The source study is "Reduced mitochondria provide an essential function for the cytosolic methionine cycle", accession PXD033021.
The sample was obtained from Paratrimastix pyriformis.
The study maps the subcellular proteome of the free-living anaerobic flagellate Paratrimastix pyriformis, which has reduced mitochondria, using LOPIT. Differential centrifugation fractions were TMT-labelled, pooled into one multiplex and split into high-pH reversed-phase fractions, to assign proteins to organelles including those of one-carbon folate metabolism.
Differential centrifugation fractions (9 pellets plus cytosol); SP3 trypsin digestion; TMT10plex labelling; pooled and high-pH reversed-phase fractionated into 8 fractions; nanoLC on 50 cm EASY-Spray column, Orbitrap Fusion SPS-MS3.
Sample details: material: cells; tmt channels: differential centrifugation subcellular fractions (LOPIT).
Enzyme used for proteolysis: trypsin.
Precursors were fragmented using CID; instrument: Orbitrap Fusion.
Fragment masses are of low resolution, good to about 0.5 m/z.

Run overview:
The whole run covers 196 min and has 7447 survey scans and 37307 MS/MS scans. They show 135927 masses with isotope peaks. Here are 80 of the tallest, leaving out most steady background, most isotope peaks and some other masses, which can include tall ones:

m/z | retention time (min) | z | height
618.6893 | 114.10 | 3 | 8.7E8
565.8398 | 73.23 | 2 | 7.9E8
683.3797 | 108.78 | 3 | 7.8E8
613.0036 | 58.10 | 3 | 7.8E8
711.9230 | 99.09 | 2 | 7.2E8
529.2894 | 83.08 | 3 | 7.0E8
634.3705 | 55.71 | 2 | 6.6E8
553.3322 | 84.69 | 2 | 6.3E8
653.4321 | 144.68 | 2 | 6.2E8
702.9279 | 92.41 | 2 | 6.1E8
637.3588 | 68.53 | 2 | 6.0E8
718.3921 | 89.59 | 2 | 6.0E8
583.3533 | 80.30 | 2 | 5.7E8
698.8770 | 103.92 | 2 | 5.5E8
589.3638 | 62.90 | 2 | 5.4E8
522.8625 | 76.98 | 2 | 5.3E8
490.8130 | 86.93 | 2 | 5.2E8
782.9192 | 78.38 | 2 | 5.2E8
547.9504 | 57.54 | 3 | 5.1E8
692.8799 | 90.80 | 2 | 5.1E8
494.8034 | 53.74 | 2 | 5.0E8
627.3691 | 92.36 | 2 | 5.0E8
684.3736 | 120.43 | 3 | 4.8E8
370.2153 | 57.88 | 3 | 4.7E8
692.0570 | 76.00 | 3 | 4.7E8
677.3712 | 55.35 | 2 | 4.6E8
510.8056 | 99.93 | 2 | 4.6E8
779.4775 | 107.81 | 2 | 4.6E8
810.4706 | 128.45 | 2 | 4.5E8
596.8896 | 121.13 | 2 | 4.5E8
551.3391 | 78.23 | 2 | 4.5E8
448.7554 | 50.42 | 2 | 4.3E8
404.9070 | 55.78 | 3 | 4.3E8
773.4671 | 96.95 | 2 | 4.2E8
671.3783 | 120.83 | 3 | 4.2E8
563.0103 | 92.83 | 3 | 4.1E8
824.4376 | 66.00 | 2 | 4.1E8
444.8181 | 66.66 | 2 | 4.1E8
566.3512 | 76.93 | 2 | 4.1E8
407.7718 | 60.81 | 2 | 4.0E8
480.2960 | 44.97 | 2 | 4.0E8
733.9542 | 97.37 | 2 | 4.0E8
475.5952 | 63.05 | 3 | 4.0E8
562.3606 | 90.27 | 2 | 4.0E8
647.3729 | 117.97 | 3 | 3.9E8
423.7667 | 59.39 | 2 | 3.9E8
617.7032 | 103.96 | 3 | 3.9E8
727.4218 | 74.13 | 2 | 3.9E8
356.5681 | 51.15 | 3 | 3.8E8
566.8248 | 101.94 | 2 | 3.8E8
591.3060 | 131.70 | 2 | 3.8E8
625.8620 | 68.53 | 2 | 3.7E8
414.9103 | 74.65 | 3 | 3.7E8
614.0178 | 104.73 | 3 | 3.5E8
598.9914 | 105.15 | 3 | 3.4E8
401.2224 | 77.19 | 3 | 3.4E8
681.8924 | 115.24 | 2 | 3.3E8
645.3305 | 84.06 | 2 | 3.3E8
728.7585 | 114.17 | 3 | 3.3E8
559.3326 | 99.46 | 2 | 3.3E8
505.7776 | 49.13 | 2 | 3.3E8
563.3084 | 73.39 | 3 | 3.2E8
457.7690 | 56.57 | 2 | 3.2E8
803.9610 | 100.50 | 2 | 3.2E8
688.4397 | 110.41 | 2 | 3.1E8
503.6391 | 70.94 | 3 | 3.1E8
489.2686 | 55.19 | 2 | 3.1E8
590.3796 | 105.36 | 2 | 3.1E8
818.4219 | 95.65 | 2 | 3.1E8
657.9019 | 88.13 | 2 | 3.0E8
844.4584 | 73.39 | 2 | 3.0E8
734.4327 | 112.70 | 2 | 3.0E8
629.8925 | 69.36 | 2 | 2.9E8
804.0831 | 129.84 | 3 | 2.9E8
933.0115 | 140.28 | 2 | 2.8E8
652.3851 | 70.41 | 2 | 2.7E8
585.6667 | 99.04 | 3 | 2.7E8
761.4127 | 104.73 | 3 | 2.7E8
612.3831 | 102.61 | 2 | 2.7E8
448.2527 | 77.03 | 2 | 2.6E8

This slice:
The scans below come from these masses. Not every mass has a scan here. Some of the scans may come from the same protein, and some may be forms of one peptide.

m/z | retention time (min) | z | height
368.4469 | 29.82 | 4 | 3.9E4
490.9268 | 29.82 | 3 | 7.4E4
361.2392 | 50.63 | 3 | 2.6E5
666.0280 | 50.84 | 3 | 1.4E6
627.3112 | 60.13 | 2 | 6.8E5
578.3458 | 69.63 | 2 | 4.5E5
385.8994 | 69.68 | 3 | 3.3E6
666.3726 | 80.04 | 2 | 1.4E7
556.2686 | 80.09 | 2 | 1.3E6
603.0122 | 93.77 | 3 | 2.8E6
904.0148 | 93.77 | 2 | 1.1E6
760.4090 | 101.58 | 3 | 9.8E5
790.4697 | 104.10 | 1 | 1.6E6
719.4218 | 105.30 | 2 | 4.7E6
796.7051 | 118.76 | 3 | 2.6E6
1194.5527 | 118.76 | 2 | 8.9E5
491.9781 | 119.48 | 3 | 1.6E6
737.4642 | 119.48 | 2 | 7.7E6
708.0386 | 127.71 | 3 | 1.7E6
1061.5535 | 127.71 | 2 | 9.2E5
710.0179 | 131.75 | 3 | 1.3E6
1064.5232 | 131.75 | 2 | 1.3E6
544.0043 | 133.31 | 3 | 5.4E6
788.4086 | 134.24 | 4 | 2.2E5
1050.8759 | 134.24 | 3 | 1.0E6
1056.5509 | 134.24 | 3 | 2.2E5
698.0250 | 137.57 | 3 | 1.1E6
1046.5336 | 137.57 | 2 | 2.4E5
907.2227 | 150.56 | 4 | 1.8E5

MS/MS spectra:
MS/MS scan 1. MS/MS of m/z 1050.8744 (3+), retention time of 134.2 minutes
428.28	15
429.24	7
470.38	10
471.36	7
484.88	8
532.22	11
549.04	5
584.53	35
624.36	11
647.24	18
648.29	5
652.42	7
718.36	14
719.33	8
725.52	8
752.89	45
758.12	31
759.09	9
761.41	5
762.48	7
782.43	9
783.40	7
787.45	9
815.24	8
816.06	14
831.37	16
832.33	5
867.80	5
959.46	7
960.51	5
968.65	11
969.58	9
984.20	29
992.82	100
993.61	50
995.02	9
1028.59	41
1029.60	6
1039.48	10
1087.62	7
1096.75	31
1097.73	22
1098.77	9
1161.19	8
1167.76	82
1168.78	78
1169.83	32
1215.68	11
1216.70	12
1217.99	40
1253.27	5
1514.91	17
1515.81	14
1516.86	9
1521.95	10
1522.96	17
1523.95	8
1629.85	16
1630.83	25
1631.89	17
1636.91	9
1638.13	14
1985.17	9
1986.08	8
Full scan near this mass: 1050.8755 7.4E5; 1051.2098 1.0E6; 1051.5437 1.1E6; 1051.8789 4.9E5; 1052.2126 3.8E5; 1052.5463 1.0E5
Peptide: (+229.16)-VVPVTGWQAPGTVDPAMQQQLADEEVR (confidence 99%)
Fragment annotation: 428.28 is b2, 484.88 is b7^2+, 532.22 is y4, 549.04 is b8^2+, 584.53 is b9^2+, 624.36 is b4, 647.24 is y5, 648.29 is y5 isotope, 718.36 is y6, 719.33 is y6 isotope, 725.52 is b5, 752.89 is b13-H2O^2+, 758.12 is y13^2+, 761.41 is b13^2+, 782.43 is b6, 815.24 is y14^2+, 831.37 is y7, 832.33 is y7 isotope, 867.80 is b15^2+, 959.46 is y8, 960.51 is y8 isotope, 968.65 is b7 or b17^2+, 992.82 is y18^2+, 1087.62 is y9, 1096.75 is b8 or b19^2+, 1167.76 is b9, 1215.68 is y10, 1514.91 is y13, 1515.81 is y13 isotope, 1521.95 is b13, 1629.85 is y14, 1636.91 is b14

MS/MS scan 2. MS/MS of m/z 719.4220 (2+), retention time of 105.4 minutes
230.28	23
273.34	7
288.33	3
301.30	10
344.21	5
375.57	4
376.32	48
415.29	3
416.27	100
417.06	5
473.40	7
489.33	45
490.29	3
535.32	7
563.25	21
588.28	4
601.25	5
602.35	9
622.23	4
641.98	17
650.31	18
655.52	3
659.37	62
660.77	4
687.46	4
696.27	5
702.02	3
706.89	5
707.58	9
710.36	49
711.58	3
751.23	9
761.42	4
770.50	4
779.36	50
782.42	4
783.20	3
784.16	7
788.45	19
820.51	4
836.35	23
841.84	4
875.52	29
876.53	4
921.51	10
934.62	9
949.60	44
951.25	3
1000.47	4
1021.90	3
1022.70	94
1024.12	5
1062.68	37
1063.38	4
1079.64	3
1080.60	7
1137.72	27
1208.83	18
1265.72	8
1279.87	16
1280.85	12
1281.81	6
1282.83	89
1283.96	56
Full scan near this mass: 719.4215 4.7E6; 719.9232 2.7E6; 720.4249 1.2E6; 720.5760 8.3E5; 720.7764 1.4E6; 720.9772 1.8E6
Peptide: (+229.16)-ADFSEGILK(+229.16) (confidence 99%)
Fragment annotation: 273.34 is a1, 301.30 is b1, 376.32 is y1, 416.27 is b2, 489.33 is y2, 490.29 is y2 isotope, 535.32 is a3, 563.25 is b3, 602.35 is y3, 650.31 is b4, 659.37 is y4, 710.36 is prec-H2O^2+, 761.42 is b5-H2O, 770.50 is y5-H2O, 779.36 is b5, 788.45 is y5, 836.35 is b6, 875.52 is y6, 876.53 is y6 isotope, 921.51 is a7, 949.60 is b7, 1022.70 is y7, 1062.68 is b8, 1137.72 is y8

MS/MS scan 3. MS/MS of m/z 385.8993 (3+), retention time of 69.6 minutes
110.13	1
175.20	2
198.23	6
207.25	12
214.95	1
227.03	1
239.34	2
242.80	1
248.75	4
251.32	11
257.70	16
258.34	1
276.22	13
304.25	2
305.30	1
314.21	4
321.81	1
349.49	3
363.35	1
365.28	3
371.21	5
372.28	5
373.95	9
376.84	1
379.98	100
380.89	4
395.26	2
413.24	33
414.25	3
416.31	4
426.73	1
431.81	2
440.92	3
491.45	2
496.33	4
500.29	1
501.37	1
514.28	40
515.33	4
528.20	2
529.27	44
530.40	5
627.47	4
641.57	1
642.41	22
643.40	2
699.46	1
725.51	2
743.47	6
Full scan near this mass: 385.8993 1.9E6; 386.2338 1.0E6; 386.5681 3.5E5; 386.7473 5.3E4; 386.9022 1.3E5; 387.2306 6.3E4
Peptide: (+229.16)-WLLTHTR (confidence 99%)
Fragment annotation: 207.25 is y3^2+, 248.75 is y4-H2O^2+, 257.70 is y4^2+, 276.22 is y2, 314.21 is y5^2+, 371.21 is y6^2+, 372.28 is b4^2+, 379.98 is prec-H2O^3+, 395.26 is y3-H2O, 413.24 is y3, 414.25 is y3 isotope, 416.31 is b1, 440.92 is b5^2+, 496.33 is y4-H2O, 514.28 is y4, 515.33 is y4 isotope, 529.27 is b2, 530.40 is b2 isotope, 627.47 is y5, 642.41 is b3, 643.40 is b3 isotope, 743.47 is b4

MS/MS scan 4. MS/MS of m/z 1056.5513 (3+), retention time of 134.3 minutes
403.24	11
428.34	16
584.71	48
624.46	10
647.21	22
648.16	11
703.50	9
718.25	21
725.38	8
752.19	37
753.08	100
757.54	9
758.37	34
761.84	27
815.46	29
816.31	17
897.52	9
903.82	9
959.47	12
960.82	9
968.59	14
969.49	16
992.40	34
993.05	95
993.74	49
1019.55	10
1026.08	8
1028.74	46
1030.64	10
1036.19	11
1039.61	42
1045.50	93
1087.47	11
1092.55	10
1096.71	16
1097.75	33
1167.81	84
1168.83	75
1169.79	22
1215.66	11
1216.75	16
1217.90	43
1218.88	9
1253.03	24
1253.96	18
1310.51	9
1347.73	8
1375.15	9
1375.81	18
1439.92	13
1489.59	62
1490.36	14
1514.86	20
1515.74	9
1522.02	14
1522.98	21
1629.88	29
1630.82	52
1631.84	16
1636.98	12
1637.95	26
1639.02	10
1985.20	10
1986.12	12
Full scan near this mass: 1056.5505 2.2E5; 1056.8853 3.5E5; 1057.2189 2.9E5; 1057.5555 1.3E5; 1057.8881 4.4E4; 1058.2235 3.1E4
Peptide: (+229.16)-VVPVTGWQAPGTVDPAM(+15.99)QQQLADEEVR via the M+1 peak (confidence 80%); else (+229.16)-VVPVTGWQAP(+15.99)GTVDPAMQQQLADEEVR via the M+1 peak (confidence 5%)
The fragments leave the site open.
Fragment annotation for the first candidate: 403.24 is y3, 428.34 is b2, 624.46 is b4, 647.21 is y5, 648.16 is y5 isotope, 718.25 is y6, 725.38 is b5, 761.84 is b13^2+, 959.47 is y8, 968.59 is b7, 1036.19 is y19^2+, 1087.47 is y9, 1096.71 is b8, 1167.81 is b9, 1215.66 is y10, 1522.02 is b13, 1636.98 is b14

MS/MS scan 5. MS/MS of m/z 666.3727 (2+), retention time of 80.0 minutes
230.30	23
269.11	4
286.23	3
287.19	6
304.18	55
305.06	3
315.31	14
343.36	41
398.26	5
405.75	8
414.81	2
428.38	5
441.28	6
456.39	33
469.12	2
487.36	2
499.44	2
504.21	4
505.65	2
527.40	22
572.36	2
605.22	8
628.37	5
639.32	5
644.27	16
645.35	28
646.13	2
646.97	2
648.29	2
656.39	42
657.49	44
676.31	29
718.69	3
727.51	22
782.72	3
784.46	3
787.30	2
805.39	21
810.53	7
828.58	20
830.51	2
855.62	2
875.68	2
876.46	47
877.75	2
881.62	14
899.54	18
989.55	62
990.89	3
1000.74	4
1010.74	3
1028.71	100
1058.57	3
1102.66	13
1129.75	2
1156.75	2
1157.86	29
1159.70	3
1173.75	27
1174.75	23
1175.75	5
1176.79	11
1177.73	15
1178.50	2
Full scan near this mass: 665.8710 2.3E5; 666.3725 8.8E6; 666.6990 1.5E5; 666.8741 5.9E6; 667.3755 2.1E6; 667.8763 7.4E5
Peptide: (+229.16)-LLAEATAEER (confidence 99%)
Fragment annotation: 286.23 is y2-H2O, 287.19 is y2-NH3, 304.18 is y2, 315.31 is a1, 343.36 is b1, 428.38 is a2, 456.39 is b2, 487.36 is y4-NH3, 499.44 is a3, 504.21 is y4, 527.40 is b3, 605.22 is y5, 656.39 is b4, 657.49 is prec-H2O^2+, 676.31 is y6, 727.51 is b5, 805.39 is y7, 810.53 is b6-H2O, 828.58 is b6, 876.46 is y8, 881.62 is b7-H2O, 899.54 is b7, 989.55 is y9, 1010.74 is b8-H2O, 1028.71 is b8, 1129.75 is a9, 1157.86 is b9

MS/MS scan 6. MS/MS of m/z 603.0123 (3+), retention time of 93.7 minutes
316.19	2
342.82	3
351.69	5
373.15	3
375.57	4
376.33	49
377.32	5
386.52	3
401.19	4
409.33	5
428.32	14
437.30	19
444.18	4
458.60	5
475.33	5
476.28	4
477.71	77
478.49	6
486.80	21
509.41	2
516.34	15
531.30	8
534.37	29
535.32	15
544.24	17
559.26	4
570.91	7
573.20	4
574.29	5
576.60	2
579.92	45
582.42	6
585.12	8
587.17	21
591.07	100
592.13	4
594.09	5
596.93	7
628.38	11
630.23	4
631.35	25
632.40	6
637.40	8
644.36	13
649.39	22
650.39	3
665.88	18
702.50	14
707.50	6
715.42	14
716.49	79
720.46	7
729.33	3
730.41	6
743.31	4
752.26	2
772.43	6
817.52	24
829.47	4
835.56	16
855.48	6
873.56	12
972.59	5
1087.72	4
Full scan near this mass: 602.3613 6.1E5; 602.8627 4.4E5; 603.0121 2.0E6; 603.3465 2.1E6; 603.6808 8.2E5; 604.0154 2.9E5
Peptide: (+229.16)-STILAGTVDADGTK(+229.16) (confidence 99%)
Fragment annotation: 376.33 is y1, 377.32 is y1 isotope, 428.32 is b7-H2O^2+, 437.30 is b7^2+, 477.71 is b8-H2O^2+, 486.80 is b8^2+, 516.34 is y3-H2O, 531.30 is b3, 534.37 is y3, 544.24 is b9^2+, 579.92 is b10^2+, 582.42 is y10^2+, 628.38 is b11-H2O^2+, 631.35 is y4-H2O, 637.40 is b11^2+, 644.36 is b4, 649.39 is y4, 650.39 is y4 isotope, 665.88 is b12^2+, 702.50 is y5-H2O, 715.42 is b5, 716.49 is b13^2+, 720.46 is y5, 772.43 is b6, 817.52 is y6-H2O, 835.56 is y6, 873.56 is b7, 972.59 is b8, 1087.72 is b9

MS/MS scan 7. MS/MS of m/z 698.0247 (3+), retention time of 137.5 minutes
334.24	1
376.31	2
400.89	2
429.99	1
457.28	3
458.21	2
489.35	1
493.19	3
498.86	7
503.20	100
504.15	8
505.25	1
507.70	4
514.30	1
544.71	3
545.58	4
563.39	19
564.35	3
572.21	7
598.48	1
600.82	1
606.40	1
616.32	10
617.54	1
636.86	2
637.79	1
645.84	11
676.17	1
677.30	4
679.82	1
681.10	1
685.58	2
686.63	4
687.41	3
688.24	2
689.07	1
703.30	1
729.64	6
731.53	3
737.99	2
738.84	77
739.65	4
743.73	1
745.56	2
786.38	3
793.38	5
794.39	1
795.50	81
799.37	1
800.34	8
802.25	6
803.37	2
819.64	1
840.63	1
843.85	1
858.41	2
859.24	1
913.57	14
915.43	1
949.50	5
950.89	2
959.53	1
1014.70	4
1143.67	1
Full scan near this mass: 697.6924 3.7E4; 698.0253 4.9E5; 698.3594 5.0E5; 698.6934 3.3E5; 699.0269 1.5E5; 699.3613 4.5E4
Peptide: (+229.16)-AEVEAALTEFDALPAC(+57.02)R (confidence 99%)
Fragment annotation: 498.86 is b8-H2O^2+, 503.20 is y4, 504.15 is y4 isotope, 563.39 is b9-H2O^2+, 616.32 is y5, 636.86 is b10-H2O^2+, 645.84 is b10^2+, 738.84 is b12^2+, 795.50 is b13^2+, 800.34 is b6, 802.25 is y7, 803.37 is y7 isotope, 913.57 is b7, 949.50 is y8, 1014.70 is b8

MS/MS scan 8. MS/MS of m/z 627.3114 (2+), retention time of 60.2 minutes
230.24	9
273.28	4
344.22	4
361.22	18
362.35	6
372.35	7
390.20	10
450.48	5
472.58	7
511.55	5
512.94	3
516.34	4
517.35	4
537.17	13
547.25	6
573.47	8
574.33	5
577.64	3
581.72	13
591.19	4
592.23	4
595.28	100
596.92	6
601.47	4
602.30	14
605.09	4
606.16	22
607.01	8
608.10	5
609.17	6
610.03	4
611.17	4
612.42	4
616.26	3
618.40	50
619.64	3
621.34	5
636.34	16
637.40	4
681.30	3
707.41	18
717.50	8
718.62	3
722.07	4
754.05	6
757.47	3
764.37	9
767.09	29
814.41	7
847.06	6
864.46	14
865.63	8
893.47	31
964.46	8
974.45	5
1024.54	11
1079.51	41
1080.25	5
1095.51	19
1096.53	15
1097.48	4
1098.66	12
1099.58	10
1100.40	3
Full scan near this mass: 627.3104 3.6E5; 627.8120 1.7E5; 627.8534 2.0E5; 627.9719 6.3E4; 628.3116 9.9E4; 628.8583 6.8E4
Peptide: (+229.16)-C(+57.02)FVAGEADR (confidence 99%)
Fragment annotation: 344.22 is y3-NH3, 361.22 is y3, 390.20 is b1, 537.17 is b2, 547.25 is y5, 636.34 is b3, 637.40 is b3 isotope, 707.41 is b4, 717.50 is y7, 718.62 is y7 isotope, 764.37 is b5, 864.46 is y8, 865.63 is y8 isotope, 893.47 is b6, 964.46 is b7, 1079.51 is b8

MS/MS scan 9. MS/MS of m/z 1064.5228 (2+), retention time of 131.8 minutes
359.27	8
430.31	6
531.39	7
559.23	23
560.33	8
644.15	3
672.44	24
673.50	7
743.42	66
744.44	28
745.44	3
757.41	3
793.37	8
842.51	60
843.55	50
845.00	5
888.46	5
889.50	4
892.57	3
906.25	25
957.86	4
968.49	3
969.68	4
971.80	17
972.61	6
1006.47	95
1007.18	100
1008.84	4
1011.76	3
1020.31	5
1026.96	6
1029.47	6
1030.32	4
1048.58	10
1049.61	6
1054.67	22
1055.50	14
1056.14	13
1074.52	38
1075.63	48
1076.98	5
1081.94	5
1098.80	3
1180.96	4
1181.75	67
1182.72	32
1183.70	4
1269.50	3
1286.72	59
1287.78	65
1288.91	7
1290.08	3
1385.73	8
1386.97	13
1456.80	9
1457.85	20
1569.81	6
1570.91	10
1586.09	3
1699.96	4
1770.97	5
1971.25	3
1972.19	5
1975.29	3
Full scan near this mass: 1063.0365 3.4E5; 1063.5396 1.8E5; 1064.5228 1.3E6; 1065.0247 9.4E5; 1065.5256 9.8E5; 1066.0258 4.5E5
Peptide: (+229.16)-EAELAVPDWGMRPEMPA (confidence 99%)
Fragment annotation: 359.27 is b1, 430.31 is b2, 531.39 is a3, 559.23 is b3, 560.33 is b3 isotope, 672.44 is b4, 673.50 is b4 isotope, 743.42 is b5, 744.44 is b5 isotope, 793.37 is b12^2+, 842.51 is b6, 888.46 is y8, 889.50 is y8 isotope, 906.25 is b14^2+, 971.80 is b15^2+, 1054.67 is b8, 1074.52 is y9, 1269.50 is y11-NH3, 1286.72 is y11, 1385.73 is y12, 1456.80 is y13, 1569.81 is y14

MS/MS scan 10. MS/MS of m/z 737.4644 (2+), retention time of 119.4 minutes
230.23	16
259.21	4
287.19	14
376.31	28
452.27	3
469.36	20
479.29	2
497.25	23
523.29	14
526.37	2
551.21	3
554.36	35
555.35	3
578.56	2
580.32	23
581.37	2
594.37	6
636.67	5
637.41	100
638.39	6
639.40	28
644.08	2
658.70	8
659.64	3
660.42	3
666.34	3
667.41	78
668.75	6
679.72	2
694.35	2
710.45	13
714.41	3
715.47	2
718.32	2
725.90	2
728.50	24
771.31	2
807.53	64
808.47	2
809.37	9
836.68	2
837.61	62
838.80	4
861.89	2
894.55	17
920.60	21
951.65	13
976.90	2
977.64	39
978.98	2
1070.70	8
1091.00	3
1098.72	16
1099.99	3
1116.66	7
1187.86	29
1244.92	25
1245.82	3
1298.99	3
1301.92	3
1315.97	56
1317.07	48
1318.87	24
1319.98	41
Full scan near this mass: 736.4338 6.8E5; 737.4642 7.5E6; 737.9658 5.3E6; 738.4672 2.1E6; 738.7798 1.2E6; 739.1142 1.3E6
Peptide: (+229.16)-GPLGLAVGGFK(+229.16) (confidence 99%)
Fragment annotation: 259.21 is a1, 287.19 is b1, 376.31 is y1, 469.36 is a3, 479.29 is b3-H2O, 497.25 is b3, 523.29 is y2, 554.36 is b4, 555.35 is b4 isotope, 580.32 is y3, 581.37 is y3 isotope, 594.37 is y10^2+, 637.41 is y4, 638.39 is y4 isotope, 667.41 is b5, 710.45 is a6, 728.50 is prec-H2O^2+, 807.53 is y6, 808.47 is y6 isotope, 837.61 is b7, 838.80 is b7 isotope, 894.55 is b8, 920.60 is y7, 951.65 is b9, 977.64 is y8, 1070.70 is a10, 1098.72 is b10, 1187.86 is y10

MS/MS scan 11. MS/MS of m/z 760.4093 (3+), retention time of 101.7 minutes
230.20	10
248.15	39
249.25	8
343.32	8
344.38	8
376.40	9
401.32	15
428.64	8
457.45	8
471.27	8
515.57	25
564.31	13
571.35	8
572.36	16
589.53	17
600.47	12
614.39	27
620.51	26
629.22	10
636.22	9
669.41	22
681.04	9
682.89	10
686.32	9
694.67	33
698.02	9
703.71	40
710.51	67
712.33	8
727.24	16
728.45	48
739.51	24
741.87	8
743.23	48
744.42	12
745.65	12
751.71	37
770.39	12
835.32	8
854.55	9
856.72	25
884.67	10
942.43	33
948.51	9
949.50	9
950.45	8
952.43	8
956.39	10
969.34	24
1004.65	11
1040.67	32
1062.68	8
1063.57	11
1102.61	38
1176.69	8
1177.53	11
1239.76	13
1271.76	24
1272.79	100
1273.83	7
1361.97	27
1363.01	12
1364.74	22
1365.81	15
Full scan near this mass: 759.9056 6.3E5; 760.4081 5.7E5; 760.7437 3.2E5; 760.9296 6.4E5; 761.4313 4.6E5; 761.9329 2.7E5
Peptide: (+229.16)-NATVAGLLAHC(+57.02)GDVVTAGAPR (confidence 99%)
Fragment annotation: 343.32 is y3, 344.38 is b1, 471.27 is y5, 572.36 is y6, 589.53 is b10^2+, 620.51 is y12^2+, 669.41 is b11^2+ or b5-NH3, 686.32 is b5, 698.02 is b12^2+, 712.33 is y14^2+, 743.23 is b6, 744.42 is b6 isotope, 770.39 is y8, 854.55 is b15^2+, 856.72 is b7, 942.43 is y10, 952.43 is b8-NH3, 969.34 is b18^2+, 1004.65 is b19^2+, 1040.67 is b9, 1102.61 is y11, 1177.53 is b10, 1239.76 is y12

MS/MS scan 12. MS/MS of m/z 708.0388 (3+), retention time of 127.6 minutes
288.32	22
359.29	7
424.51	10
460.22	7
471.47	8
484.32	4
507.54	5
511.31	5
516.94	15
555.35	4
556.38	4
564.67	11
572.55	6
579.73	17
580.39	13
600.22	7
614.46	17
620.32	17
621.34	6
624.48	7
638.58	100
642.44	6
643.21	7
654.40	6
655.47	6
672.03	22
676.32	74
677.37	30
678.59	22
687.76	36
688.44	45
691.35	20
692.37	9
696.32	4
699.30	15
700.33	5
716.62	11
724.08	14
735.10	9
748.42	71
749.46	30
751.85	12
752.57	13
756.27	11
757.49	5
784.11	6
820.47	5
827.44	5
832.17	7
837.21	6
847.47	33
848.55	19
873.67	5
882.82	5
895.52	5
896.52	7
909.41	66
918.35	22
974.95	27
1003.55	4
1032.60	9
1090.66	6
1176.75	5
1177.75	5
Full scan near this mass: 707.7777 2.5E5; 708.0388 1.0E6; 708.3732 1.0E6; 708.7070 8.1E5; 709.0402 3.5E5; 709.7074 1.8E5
Peptide: (+229.16)-EFGIPC(+57.02)VSGVVGAC(+57.02)TAIR (confidence 99%)
Fragment annotation: 288.32 is y2, 424.51 is y8^2+, 460.22 is y4, 516.94 is b7^2+, 579.73 is b9-H2O^2+, 620.32 is y5, 621.34 is y5 isotope, 638.58 is b10^2+, 676.32 is b4, 677.37 is b4 isotope, 687.76 is b11^2+, 691.35 is y6, 692.37 is y6 isotope, 716.62 is b12^2+, 724.08 is y14^2+, 748.42 is y7, 749.46 is y7 isotope, 751.85 is b13^2+, 832.17 is b14^2+, 847.47 is y8, 848.55 is y8 isotope, 918.35 is b16^2+, 974.95 is b17^2+, 1003.55 is y10, 1032.60 is b7, 1090.66 is y11, 1176.75 is b9

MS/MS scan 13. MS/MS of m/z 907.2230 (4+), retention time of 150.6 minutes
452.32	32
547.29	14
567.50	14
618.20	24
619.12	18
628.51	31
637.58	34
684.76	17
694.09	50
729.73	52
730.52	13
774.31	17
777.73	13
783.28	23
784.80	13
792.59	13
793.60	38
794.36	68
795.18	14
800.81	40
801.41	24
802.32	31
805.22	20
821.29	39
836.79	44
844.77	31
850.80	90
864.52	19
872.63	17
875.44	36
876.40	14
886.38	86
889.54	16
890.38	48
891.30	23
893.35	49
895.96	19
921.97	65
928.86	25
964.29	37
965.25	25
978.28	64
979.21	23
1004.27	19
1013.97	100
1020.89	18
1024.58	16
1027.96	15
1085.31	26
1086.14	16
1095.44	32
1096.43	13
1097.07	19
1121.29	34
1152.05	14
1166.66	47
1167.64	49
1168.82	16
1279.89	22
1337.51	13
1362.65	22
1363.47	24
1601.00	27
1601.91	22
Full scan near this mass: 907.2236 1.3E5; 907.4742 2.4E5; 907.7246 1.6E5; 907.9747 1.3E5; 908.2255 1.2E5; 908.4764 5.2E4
Peptide: (+229.16)-RFAEAVPEGSLAELAALAPSHLAAC(+57.02)FVAGEADR (confidence 99%)
Fragment annotation: 452.32 is b6^2+, 547.29 is y5, 618.20 is y6, 637.58 is b10^2+, 694.09 is b11^2+, 729.73 is b12^2+, 783.28 is b21^3+, 794.36 is b13^2+, 836.79 is y16^2+, 844.77 is b23^3+, 850.80 is b14^2+, 864.52 is y8, 893.35 is y17^2+, 921.97 is b16^2+ or b25^3+, 928.86 is y18^2+, 964.29 is y19^2+, 978.28 is b17^2+, 1013.97 is b18^2+, 1020.89 is y20^2+, 1024.58 is y9, 1085.31 is y21^2+, 1095.44 is y10, 1096.43 is y10 isotope, 1166.66 is y11, 1362.65 is y27^2+, 1601.00 is y15, 1601.91 is y15 isotope

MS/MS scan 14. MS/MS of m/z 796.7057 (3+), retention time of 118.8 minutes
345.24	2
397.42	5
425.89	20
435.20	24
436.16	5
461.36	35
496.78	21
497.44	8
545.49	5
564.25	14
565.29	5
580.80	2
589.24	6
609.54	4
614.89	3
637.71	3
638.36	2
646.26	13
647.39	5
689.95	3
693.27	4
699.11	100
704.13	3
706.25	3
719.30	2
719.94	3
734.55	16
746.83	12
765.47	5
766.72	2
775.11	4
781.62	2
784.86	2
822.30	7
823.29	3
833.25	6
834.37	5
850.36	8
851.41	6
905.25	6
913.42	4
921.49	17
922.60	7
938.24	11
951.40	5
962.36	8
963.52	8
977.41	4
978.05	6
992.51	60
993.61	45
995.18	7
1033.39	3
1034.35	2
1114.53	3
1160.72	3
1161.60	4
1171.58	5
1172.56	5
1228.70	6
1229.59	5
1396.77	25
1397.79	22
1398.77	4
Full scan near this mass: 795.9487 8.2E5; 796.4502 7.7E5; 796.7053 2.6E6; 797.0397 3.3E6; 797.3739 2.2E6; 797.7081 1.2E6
Peptide: (+229.16)-DPFGFGAAPAGGYEEEEPYR (confidence 99%)
Fragment annotation: 345.24 is b1, 425.89 is b6^2+, 435.20 is y3, 436.16 is y3 isotope, 461.36 is b7^2+, 496.78 is b8^2+, 564.25 is y4, 565.29 is y4 isotope, 580.80 is b10^2+, 589.24 is b3, 614.89 is y10^2+, 646.26 is b4, 647.39 is b4 isotope, 693.27 is y5, 699.11 is y12^2+, 719.30 is b13^2+, 734.55 is y13^2+, 822.30 is y6, 823.29 is y6 isotope, 850.36 is b6, 851.41 is b6 isotope, 921.49 is b7, 922.60 is b7 isotope, 951.40 is y7, 977.41 is b17^2+, 992.51 is b8, 993.61 is b8 isotope, 1114.53 is y8, 1160.72 is b10, 1171.58 is y9, 1172.56 is y9 isotope, 1396.77 is y12, 1397.79 is y12 isotope

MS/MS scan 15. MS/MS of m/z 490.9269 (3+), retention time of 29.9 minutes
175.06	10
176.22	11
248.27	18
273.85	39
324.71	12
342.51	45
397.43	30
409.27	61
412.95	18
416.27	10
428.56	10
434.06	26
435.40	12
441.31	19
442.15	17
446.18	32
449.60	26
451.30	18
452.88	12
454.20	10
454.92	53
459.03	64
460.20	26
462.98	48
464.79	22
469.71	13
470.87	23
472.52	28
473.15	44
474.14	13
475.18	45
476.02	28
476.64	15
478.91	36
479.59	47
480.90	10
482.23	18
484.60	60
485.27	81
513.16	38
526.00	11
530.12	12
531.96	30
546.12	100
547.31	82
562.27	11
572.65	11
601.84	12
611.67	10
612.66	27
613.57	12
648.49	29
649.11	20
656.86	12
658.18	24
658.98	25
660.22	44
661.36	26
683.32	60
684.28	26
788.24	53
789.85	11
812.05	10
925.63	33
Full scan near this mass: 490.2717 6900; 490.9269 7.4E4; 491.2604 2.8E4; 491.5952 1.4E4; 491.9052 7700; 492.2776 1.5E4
Peptide: (+229.16)-SETIQHHYAR (confidence 99%)
Fragment annotation: 175.06 is y1, 273.85 is y4^2+, 342.51 is y5^2+ or y8^3+, 409.27 is y3, 446.18 is b2, 462.98 is y7^2+, 485.27 is prec-H2O^3+, 513.16 is y8^2+, 531.96 is b7^2+, 546.12 is y4, 649.11 is b9^2+, 660.22 is b4, 683.32 is y5, 684.28 is y5 isotope, 788.24 is b5, 925.63 is b6

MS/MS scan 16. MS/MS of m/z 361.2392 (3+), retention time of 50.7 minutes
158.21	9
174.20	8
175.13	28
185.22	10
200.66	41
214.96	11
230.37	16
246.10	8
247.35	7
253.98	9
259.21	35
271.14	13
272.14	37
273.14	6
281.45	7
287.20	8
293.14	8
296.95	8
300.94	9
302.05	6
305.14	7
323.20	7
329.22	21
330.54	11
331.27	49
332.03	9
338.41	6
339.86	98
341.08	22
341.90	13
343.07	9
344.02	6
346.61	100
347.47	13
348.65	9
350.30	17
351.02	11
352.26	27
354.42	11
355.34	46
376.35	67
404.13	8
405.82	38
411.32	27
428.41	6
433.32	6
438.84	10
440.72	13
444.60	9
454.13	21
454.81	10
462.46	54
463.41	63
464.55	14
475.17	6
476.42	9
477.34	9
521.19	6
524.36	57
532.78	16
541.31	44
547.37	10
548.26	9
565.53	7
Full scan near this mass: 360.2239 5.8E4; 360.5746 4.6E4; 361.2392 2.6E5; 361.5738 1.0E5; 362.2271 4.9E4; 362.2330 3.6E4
Peptide: (+229.16)-TPLLRPR (confidence 80%); else (+229.16)-TIPRLPR (confidence 15%)
The fragments do not clearly separate these candidates.
Fragment annotation for the first candidate: 175.13 is y1, 272.14 is y2, 331.27 is b1, 355.34 is prec-H2O^3+, 376.35 is y6^2+, 405.82 is b5^2+, 541.31 is y4 or b3

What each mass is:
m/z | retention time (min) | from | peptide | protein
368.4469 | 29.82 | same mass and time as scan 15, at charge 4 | (+229.16)-SETIQHHYAR | Phosphoenolpyruvate synthase (A0ABQ8UQ76)
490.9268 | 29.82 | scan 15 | (+229.16)-SETIQHHYAR | Phosphoenolpyruvate synthase (A0ABQ8UQ76)
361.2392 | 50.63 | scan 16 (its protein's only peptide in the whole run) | (+229.16)-TPLLRPR (uncertain) | Fungal lipase-type domain-containing protein (A0ABQ8UPJ0), if the peptide is right (rests on one peptide)
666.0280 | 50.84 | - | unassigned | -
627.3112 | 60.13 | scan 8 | (+229.16)-C(+57.02)FVAGEADR | Phosphoenolpyruvate synthase (A0ABQ8UQ76)
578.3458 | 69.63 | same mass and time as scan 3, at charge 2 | (+229.16)-WLLTHTR | Phosphoenolpyruvate synthase (A0ABQ8UQ76)
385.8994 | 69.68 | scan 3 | (+229.16)-WLLTHTR | Phosphoenolpyruvate synthase (A0ABQ8UQ76)
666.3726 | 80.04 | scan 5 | (+229.16)-LLAEATAEER | Phosphoenolpyruvate synthase (A0ABQ8UQ76)
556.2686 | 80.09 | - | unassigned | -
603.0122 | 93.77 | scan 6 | (+229.16)-STILAGTVDADGTK(+229.16) | Heat shock 70 kDa protein 14 (A0ABQ8UEE5)
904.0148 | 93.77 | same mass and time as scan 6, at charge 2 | (+229.16)-STILAGTVDADGTK(+229.16) | Heat shock 70 kDa protein 14 (A0ABQ8UEE5)
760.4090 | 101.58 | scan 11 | (+229.16)-NATVAGLLAHC(+57.02)GDVVTAGAPR | Phosphoenolpyruvate synthase (A0ABQ8UQ76)
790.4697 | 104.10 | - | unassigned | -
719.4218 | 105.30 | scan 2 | (+229.16)-ADFSEGILK(+229.16) | Heat shock 70 kDa protein 14 (A0ABQ8UEE5)
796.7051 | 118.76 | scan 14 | (+229.16)-DPFGFGAAPAGGYEEEEPYR | Heat shock 70 kDa protein 14 (A0ABQ8UEE5)
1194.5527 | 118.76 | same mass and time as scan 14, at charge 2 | (+229.16)-DPFGFGAAPAGGYEEEEPYR | Heat shock 70 kDa protein 14 (A0ABQ8UEE5)
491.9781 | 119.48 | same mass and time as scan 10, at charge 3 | (+229.16)-GPLGLAVGGFK(+229.16) | Phosphoenolpyruvate synthase (A0ABQ8UQ76)
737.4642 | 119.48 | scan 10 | (+229.16)-GPLGLAVGGFK(+229.16) | Phosphoenolpyruvate synthase (A0ABQ8UQ76)
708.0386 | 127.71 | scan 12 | (+229.16)-EFGIPC(+57.02)VSGVVGAC(+57.02)TAIR | Phosphoenolpyruvate synthase (A0ABQ8UQ76)
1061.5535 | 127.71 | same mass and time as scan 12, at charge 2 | (+229.16)-EFGIPC(+57.02)VSGVVGAC(+57.02)TAIR | Phosphoenolpyruvate synthase (A0ABQ8UQ76)
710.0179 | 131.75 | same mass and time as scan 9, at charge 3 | (+229.16)-EAELAVPDWGMRPEMPA | Phosphoenolpyruvate synthase (A0ABQ8UQ76)
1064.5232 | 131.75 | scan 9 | (+229.16)-EAELAVPDWGMRPEMPA | Phosphoenolpyruvate synthase (A0ABQ8UQ76)
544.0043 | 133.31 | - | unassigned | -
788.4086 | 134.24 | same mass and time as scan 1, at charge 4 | (+229.16)-VVPVTGWQAPGTVDPAMQQQLADEEVR | Heat shock 70 kDa protein 14 (A0ABQ8UEE5)
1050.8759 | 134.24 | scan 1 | (+229.16)-VVPVTGWQAPGTVDPAMQQQLADEEVR | Heat shock 70 kDa protein 14 (A0ABQ8UEE5)
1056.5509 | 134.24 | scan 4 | (+229.16)-VVPVTGWQAPGTVDPAM(+15.99)QQQLADEEVR via the M+1 peak (site uncertain) | Heat shock 70 kDa protein 14 (A0ABQ8UEE5)
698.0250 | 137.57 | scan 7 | (+229.16)-AEVEAALTEFDALPAC(+57.02)R | Phosphoenolpyruvate synthase (A0ABQ8UQ76)
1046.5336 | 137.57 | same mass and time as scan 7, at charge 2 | (+229.16)-AEVEAALTEFDALPAC(+57.02)R | Phosphoenolpyruvate synthase (A0ABQ8UQ76)
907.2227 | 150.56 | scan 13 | (+229.16)-RFAEAVPEGSLAELAALAPSHLAAC(+57.02)FVAGEADR | Phosphoenolpyruvate synthase (A0ABQ8UQ76)

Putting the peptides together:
- Scans 1, 2, 4, 6 and 14: 4 peptides of Heat shock 70 kDa protein 14 (PAPYR_6858, A0ABQ8UEE5). These scans cover residues 14-27, 751-777, 1060-1079 and 1205-1213 of its 1232 residues.
- Scans 3, 5, 7, 8, 9, 10, 11, 12, 13 and 15: 10 peptides of Phosphoenolpyruvate synthase (PAPYR_4455, A0ABQ8UQ76). These scans cover residues 1120-1136, 1234-1254, 1338-1358, 1362-1394, 1397-1406, 1439-1455, 1513-1519 and 1741-1758 of its 1791 residues.